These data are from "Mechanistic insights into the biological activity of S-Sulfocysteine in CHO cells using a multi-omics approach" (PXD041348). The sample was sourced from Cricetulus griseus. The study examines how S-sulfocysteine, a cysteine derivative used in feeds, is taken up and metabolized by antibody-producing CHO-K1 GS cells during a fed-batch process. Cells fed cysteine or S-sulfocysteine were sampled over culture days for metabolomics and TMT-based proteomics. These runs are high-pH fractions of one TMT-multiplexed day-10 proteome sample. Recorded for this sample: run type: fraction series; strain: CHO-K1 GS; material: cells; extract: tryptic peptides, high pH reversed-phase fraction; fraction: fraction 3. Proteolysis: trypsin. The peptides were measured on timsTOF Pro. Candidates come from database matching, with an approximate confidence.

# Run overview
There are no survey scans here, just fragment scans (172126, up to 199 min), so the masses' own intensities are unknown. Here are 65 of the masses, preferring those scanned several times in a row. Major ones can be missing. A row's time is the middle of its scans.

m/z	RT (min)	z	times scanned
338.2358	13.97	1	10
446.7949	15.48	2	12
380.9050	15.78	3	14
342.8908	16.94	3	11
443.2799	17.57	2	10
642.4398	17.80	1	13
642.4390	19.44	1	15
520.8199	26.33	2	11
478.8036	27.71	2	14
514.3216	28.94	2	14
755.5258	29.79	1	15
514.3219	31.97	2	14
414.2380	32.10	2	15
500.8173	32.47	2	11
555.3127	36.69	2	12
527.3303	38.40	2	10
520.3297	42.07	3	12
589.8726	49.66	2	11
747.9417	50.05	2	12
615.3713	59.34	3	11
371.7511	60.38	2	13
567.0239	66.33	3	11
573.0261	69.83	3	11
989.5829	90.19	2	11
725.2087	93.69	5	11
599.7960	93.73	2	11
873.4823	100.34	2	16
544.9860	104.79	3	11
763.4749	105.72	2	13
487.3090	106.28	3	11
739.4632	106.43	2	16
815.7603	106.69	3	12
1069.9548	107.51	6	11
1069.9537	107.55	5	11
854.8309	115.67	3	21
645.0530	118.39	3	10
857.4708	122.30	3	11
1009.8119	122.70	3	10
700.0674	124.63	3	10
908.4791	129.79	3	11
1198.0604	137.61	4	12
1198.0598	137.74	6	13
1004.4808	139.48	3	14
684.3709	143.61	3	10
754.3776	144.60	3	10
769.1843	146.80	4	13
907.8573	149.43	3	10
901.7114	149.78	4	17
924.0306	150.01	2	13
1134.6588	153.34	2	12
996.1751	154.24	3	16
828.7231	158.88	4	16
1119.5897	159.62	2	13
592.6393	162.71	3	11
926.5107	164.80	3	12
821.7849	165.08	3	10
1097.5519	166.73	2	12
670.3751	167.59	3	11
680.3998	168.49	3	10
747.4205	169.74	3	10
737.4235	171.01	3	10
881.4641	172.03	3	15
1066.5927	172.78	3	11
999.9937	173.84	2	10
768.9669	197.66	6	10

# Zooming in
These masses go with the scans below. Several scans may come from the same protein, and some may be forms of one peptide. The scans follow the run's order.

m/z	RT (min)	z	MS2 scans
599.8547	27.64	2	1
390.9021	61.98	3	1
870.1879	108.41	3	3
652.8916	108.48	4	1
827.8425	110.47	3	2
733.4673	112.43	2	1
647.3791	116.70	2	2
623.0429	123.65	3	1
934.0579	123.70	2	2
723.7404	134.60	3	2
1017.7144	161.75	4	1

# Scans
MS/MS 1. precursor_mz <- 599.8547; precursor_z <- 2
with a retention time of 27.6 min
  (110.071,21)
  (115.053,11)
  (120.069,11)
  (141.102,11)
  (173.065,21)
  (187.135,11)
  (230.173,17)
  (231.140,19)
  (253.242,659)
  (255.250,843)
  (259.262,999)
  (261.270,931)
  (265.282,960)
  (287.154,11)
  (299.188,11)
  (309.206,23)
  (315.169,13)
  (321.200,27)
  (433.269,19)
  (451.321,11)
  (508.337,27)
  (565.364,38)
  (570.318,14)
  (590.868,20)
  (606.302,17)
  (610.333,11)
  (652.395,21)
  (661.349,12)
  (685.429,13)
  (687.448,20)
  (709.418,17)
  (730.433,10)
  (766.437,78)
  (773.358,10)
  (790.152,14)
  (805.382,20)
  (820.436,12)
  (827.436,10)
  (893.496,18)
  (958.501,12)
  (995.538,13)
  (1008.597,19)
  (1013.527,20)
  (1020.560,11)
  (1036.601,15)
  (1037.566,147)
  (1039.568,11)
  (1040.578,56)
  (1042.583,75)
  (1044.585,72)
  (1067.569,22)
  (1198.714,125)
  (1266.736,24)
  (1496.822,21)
Proposed peptides:
- [TMTpro]-QGGSGGK[TMTpro]	90%
Peak identities: 433.27 (b1), 451.32 (y1), 508.34 (y2), 565.36 (y3), 652.40 (y4), 709.42 (y5), 766.44 (y6)

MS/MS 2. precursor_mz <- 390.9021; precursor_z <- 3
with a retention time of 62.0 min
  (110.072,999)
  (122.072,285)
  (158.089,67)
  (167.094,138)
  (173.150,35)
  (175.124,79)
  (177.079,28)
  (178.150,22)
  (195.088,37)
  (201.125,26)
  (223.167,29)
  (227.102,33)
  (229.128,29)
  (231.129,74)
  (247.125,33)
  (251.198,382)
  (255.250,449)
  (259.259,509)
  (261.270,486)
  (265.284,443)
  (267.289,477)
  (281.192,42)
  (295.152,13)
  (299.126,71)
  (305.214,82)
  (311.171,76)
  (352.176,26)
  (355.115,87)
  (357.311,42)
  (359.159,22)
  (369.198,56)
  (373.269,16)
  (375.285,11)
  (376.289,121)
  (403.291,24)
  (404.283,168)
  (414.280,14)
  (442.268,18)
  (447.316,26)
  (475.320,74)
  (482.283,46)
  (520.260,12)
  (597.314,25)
Proposed peptides:
- [TMTpro]-VAVDLGHR	98%
Peak identities: 110.07 (immonium H), 295.15 (y2-NH3), 305.21 (tag ion), 352.18 (y3-NH3), 369.20 (y3), 376.29 (a1), 404.28 (b1), 475.32 (b2), 482.28 (y4), 597.31 (y5)

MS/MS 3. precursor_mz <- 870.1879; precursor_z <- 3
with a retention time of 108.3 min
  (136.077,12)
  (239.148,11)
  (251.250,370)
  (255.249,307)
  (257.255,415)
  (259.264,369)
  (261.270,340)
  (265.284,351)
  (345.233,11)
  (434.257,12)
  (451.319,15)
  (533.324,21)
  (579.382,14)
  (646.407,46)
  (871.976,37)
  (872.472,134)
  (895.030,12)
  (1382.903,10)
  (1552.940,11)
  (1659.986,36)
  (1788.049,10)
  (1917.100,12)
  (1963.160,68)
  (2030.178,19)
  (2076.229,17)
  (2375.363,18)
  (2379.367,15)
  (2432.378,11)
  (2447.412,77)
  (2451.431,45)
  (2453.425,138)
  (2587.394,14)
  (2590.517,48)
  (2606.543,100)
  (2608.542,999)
Proposed peptides:
- [TMTpro]-EVLPALEGNK[TMTpro]EQIQK[TMTpro]	90%
Peak identities: 434.26 (b1), 451.32 (y1), 533.32 (b2), 579.38 (y2), 646.41 (b3), 895.03 (b11++), 1552.94 (y8), 1659.99 (b10), 1917.10 (b12), 1963.16 (y12), 2030.18 (b13), 2076.23 (y13), 2608.54 (precursor)

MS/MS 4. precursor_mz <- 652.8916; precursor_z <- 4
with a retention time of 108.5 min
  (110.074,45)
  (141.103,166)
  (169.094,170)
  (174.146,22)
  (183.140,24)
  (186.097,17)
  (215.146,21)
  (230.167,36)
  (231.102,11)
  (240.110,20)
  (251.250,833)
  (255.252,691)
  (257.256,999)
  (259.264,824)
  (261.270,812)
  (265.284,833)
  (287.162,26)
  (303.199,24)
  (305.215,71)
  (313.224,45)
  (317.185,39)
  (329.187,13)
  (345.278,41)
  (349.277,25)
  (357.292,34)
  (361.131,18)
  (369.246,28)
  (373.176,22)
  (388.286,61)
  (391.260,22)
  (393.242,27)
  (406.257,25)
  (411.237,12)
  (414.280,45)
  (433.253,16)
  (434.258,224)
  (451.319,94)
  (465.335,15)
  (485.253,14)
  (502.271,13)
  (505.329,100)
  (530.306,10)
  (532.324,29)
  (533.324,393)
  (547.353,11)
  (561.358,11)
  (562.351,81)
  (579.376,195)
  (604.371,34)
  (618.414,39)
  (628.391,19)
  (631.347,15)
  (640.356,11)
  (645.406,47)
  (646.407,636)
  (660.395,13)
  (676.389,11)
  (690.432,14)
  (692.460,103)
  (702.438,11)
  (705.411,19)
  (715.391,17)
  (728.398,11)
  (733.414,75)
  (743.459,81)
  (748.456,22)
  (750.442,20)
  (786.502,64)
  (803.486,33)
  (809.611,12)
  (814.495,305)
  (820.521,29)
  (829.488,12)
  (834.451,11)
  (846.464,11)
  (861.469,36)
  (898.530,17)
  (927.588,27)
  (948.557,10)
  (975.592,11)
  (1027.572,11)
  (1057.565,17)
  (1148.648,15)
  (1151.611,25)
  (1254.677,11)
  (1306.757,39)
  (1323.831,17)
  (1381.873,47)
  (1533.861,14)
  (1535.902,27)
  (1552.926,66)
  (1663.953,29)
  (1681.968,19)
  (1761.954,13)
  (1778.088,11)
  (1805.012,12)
The same neutral mass as scan 3, at another charge and at about the same time. Recurring here: scan 3's b1, b2, b3, y1, y2 and y8.
Proposed peptides:
- [TMTpro]-EVLPALEGNK[TMTpro]EQIQK[TMTpro]	99%
Peak identities: 305.22 (tag ion), 406.26 (a1), 434.26 (b1), 451.32 (y1), 505.33 (a2), 533.32 (b2), 562.35 (y2-NH3), 579.38 (y2), 604.37 (internal GNK[TMTpro]), 618.41 (a3), 628.39 (b3-H2O), 646.41 (b3), 676.39 (internal NK[TMTpro]E), 692.46 (y3), 733.41 (internal EGNK[TMTpro]), 743.46 (b4), 748.46 (y7++), 786.50 (a5), 803.49 (y4-NH3), 814.50 (b5), 820.52 (y4), 927.59 (b6), 1381.87 (y6), 1535.90 (y8-NH3), 1552.93 (y8), 1663.95 (y9-H2O), 1681.97 (y9)

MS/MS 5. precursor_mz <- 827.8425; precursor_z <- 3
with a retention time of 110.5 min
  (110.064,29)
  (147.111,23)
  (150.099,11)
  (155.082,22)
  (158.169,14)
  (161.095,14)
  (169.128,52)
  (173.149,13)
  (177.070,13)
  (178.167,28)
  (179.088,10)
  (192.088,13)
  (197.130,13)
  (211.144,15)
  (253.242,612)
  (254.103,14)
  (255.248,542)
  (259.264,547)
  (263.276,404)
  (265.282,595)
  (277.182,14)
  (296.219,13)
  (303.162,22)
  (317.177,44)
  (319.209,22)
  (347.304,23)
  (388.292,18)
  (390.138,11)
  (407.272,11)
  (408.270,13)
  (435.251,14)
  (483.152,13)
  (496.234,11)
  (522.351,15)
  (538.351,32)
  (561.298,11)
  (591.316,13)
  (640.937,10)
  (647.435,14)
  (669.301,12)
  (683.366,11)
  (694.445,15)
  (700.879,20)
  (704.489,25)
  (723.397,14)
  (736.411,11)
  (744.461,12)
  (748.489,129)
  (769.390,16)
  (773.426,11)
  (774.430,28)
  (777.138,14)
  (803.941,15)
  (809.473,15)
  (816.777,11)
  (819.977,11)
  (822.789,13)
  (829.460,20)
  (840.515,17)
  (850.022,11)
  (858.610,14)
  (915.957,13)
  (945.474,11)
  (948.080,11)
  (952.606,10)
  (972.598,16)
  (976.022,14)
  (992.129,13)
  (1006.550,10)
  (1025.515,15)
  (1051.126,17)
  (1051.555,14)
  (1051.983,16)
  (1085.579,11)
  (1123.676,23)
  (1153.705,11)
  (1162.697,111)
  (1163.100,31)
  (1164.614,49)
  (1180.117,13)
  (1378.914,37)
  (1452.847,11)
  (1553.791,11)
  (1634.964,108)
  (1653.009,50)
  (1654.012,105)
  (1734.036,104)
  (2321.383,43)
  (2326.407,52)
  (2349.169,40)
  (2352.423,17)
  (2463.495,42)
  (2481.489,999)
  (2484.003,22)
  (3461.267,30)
Proposed peptides:
- [TMTpro]-ESGPVVETVK[TMTpro]VPLSK[TMTpro]	90%
Peak identities: 538.35 (y2), 748.49 (y4), 774.43 (b5), 809.47 (b10-NH3++), 952.61 (y12++), 972.60 (b13++), 1085.58 (b8-H2O), 1378.91 (y7), 1634.96 (b10), 1734.04 (b11)

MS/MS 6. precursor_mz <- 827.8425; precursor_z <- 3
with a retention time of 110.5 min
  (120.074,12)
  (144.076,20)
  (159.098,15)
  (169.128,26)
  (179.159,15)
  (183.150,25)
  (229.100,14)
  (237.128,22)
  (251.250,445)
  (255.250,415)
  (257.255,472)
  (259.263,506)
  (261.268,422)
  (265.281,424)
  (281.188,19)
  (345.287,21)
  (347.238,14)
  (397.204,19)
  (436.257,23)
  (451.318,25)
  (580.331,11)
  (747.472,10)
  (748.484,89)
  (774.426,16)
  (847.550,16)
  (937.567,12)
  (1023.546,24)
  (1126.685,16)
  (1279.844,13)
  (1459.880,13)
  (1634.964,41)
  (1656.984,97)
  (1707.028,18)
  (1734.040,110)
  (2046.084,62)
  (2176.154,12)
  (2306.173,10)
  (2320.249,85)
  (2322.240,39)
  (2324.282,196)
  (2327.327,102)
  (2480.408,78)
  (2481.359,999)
The same precursor as scan 5 and at about the same time. Shared peaks include scan 5's b5, b10, b11 and y4.
Proposed peptides:
- [TMTpro]-ESGPVVETVK[TMTpro]VPLSK[TMTpro]	90%
Peak identities: 451.32 (y1), 748.48 (y4), 774.43 (b5), 847.55 (y5), 1279.84 (y6), 1634.96 (b10), 1734.04 (b11)

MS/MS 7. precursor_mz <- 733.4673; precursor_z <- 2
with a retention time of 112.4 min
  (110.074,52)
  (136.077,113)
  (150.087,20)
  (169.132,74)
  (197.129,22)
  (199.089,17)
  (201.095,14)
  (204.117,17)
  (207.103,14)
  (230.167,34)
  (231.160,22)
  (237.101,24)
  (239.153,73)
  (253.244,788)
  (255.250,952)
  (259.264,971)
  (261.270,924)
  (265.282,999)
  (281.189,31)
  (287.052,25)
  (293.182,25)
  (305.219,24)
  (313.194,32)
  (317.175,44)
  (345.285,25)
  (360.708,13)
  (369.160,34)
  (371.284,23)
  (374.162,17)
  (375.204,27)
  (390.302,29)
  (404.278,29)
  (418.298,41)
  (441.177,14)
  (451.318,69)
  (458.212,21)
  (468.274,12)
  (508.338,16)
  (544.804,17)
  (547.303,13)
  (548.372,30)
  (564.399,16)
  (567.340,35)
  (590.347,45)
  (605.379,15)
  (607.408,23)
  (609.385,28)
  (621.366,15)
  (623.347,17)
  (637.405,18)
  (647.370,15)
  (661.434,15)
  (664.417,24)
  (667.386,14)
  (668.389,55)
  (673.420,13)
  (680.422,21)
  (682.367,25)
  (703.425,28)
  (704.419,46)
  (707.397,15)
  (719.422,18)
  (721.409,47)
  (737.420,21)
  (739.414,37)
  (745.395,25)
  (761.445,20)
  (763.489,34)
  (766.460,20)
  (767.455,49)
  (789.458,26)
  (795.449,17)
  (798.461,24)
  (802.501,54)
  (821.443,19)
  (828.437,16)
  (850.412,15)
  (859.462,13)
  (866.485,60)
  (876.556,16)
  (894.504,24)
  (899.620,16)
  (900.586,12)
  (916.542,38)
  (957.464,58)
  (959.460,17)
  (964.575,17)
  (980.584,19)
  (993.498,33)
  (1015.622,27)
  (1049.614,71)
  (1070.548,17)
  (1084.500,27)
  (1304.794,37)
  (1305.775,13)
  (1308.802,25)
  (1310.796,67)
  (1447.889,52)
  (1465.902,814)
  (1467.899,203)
Proposed peptides:
- [TMTpro]-GLDLVNVK[TMTpro]	90%
Peak identities: 451.32 (y1), 590.35 (b3), 703.43 (b4), 763.49 (y4), 802.50 (b5), 916.54 (b6), 1015.62 (b7)

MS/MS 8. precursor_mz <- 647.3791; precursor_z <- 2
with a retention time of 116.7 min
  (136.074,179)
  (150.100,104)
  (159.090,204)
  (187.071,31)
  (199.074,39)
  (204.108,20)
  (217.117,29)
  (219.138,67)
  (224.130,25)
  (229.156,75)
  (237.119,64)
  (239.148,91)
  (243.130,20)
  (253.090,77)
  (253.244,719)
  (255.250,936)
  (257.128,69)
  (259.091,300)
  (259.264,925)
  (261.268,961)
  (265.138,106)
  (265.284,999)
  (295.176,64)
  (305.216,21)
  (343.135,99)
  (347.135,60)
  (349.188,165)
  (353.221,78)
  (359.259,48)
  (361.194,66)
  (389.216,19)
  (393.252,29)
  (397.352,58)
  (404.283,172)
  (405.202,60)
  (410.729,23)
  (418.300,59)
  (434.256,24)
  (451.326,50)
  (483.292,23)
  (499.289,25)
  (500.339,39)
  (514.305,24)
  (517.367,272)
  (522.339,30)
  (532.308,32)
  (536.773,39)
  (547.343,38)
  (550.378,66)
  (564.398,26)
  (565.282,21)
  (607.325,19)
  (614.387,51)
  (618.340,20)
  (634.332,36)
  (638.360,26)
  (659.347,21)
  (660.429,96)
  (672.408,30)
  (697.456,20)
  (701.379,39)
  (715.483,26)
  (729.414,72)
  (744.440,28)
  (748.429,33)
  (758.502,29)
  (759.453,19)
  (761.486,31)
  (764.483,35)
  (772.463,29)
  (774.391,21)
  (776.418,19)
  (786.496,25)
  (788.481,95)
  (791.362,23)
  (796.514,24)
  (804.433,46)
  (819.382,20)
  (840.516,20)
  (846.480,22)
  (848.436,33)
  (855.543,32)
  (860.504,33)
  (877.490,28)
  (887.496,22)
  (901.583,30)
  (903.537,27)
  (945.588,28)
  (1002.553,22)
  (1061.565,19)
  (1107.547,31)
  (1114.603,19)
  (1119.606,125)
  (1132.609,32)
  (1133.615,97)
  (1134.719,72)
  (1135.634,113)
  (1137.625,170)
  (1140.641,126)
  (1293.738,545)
Proposed peptides:
- [TMTpro]-EILQIMSR	90%
Peak identities: 305.22 (tag ion), 434.26 (b1), 547.34 (b2), 634.33 (y5), 660.43 (b3), 729.41 (y6-H2O), 788.48 (b4), 860.50 (y7), 901.58 (b5)

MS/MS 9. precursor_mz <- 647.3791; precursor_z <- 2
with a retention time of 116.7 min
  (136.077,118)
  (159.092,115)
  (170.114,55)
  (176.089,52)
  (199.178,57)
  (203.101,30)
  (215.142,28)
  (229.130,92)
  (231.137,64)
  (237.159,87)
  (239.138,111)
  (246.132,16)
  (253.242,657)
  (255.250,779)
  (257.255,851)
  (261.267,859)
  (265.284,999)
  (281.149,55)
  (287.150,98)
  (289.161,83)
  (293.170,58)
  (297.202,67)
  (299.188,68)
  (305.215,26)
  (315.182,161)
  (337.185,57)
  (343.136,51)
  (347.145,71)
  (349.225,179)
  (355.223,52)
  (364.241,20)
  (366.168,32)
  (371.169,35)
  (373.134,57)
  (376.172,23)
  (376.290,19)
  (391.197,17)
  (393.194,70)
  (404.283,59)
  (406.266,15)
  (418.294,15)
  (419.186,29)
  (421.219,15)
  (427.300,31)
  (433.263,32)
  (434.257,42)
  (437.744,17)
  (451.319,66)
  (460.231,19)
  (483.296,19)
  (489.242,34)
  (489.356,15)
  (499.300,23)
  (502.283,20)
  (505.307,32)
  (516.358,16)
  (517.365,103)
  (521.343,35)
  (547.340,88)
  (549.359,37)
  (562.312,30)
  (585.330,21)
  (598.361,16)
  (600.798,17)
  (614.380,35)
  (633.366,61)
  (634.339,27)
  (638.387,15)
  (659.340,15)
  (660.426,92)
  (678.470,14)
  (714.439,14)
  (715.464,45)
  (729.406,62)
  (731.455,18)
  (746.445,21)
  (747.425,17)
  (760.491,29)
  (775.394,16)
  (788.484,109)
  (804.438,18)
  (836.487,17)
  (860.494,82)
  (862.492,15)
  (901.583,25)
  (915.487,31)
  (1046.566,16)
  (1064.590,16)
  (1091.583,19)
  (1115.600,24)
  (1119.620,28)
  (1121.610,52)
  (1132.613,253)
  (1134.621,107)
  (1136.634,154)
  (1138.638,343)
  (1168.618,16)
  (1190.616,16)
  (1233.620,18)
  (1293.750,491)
The same precursor as scan 8 and at about the same time. Shared peaks include scan 8's b1, b2, b3, b4, b5, y5 and y7.
Proposed peptides:
- [TMTpro]-EILQIMSR	90%
Peak identities: 305.22 (tag ion), 376.17 (y3-NH3), 393.19 (y3), 406.27 (a1), 434.26 (b1), 489.24 (y4-NH3), 547.34 (b2), 634.34 (y5), 638.39 (precursor-H2O++), 660.43 (b3), 729.41 (y6-H2O), 747.43 (y6), 760.49 (a4), 788.48 (b4), 860.49 (y7), 901.58 (b5), 1119.62 (b7), 1293.75 (precursor)

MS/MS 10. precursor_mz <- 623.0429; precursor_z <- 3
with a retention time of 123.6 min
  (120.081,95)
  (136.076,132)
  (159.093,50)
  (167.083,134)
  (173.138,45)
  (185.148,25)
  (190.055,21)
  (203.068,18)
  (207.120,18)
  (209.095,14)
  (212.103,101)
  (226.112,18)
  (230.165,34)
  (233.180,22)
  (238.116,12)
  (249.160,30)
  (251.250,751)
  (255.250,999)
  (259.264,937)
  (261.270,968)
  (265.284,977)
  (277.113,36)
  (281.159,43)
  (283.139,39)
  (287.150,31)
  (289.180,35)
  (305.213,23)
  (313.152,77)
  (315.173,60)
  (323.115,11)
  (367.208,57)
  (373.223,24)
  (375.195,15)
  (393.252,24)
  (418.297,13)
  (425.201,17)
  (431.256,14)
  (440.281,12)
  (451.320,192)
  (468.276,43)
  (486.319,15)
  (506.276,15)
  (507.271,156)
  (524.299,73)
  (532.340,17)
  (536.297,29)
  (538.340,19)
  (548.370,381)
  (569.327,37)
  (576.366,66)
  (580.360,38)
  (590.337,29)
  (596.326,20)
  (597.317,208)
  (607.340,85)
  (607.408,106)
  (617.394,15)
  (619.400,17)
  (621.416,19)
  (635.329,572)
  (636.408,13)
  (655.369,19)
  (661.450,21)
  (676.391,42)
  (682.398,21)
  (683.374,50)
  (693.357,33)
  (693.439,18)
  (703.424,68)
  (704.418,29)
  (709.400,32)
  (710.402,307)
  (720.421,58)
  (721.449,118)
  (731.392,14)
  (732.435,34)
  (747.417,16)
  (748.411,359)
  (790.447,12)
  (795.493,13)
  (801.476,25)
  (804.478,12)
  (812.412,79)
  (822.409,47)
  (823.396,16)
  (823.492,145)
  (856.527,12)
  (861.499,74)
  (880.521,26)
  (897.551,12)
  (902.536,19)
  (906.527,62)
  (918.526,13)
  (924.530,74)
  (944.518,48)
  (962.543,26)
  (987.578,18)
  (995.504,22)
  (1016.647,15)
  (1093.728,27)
Proposed peptides:
- [TMTpro]-SDQILTAINGVK[TMTpro]	99%
Peak identities: 305.21 (tag ion), 451.32 (y1), 507.27 (b2), 607.34 (a3), 607.41 (y3), 635.33 (b3), 704.42 (y4-NH3), 720.42 (a4), 721.45 (y4), 731.39 (b4-NH3), 748.41 (b4), 861.50 (b5), 962.54 (b6)

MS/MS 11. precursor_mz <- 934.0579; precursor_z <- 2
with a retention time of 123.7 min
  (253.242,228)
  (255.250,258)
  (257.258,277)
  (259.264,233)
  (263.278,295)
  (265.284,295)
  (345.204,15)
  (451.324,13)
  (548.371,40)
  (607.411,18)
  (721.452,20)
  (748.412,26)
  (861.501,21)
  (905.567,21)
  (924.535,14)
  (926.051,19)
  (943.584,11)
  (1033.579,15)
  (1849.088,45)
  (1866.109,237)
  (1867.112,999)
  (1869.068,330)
Same neutral mass as scan 10, in a different charge state and at about the same time. Recurring here: that scan's b4, b5, y1, y3 and y4.
Proposed peptides:
- [TMTpro]-SDQILTAINGVK[TMTpro]	90%
Peak identities: 451.32 (y1), 607.41 (y3), 721.45 (y4), 748.41 (b4), 861.50 (b5), 905.57 (y6), 1033.58 (b7), 1867.11 (precursor)

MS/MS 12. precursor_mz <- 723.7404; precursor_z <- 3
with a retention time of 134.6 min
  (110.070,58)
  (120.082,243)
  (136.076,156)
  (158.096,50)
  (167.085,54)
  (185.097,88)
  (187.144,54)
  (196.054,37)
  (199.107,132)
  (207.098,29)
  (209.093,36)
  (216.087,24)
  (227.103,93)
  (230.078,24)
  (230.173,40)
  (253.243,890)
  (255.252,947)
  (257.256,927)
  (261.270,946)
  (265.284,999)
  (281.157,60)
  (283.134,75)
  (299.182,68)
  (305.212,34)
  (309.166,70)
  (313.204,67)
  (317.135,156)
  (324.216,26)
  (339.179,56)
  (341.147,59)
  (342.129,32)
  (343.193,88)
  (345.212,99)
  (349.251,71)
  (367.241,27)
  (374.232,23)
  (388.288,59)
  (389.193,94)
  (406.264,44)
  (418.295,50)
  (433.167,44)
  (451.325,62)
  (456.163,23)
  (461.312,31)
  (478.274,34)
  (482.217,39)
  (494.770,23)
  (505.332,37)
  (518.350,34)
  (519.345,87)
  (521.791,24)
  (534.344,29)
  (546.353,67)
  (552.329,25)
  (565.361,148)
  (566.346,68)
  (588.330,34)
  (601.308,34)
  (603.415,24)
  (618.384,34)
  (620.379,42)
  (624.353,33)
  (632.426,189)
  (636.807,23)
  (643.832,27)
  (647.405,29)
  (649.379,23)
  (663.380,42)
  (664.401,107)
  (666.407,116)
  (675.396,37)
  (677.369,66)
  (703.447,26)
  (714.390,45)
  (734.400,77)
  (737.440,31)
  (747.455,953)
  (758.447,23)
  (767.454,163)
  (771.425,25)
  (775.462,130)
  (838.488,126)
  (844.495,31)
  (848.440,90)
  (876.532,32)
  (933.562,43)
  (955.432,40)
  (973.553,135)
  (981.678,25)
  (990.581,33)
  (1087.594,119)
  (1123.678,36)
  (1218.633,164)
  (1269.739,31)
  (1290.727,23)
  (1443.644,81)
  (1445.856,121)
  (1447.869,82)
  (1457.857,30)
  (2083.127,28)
Proposed peptides:
- [TMTpro]-TLIDPENMLATTNK[TMTpro]	99%
Peak identities: 305.21 (tag ion), 341.15 (internal PEN), 342.13 (internal DPE), 406.26 (b1), 451.33 (y1), 519.35 (b2), 565.36 (y2), 632.43 (b3), 649.38 (y3-NH3), 666.41 (y3), 747.46 (b4), 767.45 (y4), 838.49 (y5), 844.50 (b5), 933.56 (y6-H2O), 973.55 (b6), 1087.59 (b7), 1218.63 (b8)
Probable co-eluting peptide: [TMTpro]-LQTQPPSLPGQPPMYSGTIDC[Carbamidomethyl]FR [z=4] - 482.22 (y3), 546.35 (b2), 647.41 (b3), 775.46 (b4), 955.43 (y8), 1443.64 (y12)

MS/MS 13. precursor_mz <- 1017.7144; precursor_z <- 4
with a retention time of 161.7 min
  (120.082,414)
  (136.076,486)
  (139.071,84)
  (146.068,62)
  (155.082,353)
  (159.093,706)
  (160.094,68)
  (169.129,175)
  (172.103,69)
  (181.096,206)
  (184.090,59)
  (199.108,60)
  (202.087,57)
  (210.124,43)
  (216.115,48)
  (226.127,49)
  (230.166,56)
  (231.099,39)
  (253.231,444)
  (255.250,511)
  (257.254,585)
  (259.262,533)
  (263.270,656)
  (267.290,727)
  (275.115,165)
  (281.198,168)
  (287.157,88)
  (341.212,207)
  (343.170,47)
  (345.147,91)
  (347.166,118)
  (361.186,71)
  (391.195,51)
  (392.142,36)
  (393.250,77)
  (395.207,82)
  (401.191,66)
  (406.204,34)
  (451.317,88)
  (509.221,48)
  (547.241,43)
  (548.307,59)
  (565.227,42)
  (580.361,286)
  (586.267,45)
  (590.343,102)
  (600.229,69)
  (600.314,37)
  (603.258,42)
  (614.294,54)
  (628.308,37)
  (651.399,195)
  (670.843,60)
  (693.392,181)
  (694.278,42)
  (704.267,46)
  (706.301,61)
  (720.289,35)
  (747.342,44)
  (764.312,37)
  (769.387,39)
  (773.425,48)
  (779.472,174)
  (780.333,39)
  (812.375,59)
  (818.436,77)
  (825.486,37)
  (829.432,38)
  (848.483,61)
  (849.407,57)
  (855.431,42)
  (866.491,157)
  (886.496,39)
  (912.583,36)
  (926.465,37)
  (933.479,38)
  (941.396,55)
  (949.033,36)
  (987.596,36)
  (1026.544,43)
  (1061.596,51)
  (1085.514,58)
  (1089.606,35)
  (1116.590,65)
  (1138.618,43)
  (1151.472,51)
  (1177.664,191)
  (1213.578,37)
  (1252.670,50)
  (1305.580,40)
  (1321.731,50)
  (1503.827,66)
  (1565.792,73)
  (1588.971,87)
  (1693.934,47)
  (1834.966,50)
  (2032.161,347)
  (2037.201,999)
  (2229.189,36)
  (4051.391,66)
Proposed peptides:
- [Acetyl]-MWNSGFESFGGGSSYGGAGGYTQSAGGFGSPTLSQAEK[TMTpro]	60%
Peak identities: 120.08 (immonium F), 136.08 (immonium Y), 159.09 (immonium W), 451.32 (y1), 580.36 (y2), 600.23 (b5-H2O), 651.40 (y3), 779.47 (y4), 818.44 (y14-H2O++), 848.48 (y5-H2O), 866.49 (y5), 926.47 (y16-NH3++), 1177.66 (y8), 1321.73 (y10), 1565.79 (y13-NH3)

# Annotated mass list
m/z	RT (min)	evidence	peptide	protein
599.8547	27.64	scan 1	[TMTpro]-QGGSGGK[TMTpro]	Vps33a
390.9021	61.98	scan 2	[TMTpro]-VAVDLGHR	Polynucleotide phosphorylase 1 (A0A061IPL2)
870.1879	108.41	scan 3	[TMTpro]-EVLPALEGNK[TMTpro]EQIQK[TMTpro]	Pfdn2
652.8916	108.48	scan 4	[TMTpro]-EVLPALEGNK[TMTpro]EQIQK[TMTpro]	Pfdn2
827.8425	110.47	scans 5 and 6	[TMTpro]-ESGPVVETVK[TMTpro]VPLSK[TMTpro]	Polynucleotide phosphorylase 1 (A0A061IPL2)
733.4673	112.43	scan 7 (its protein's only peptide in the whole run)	[TMTpro]-GLDLVNVK[TMTpro]	Ddx59 (rests on one peptide)
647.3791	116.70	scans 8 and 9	[TMTpro]-EILQIMSR	Polynucleotide phosphorylase 1 (A0A061IPL2)
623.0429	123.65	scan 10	[TMTpro]-SDQILTAINGVK[TMTpro]	Polynucleotide phosphorylase 1 (A0A061IPL2)
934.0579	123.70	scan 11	[TMTpro]-SDQILTAINGVK[TMTpro]	Polynucleotide phosphorylase 1 (A0A061IPL2)
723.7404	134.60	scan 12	[TMTpro]-TLIDPENMLATTNK[TMTpro]	Polynucleotide phosphorylase 1 (A0A061IPL2)
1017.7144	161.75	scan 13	[Acetyl]-MWNSGFESFGGGSSYGGAGGYTQSAGGFGSPTLSQAEK[TMTpro] (uncertain)	Rpa2, if the peptide is right

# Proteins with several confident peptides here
- Scans 2, 5, 6, 8, 9, 10, 11 and 12: 5 peptides of Polynucleotide phosphorylase 1 (H671_1g2803, A0A061IPL2). These scans cover residues 53-60, 414-425, 595-602, 613-627 and 1150-1163 of its 1527 residues.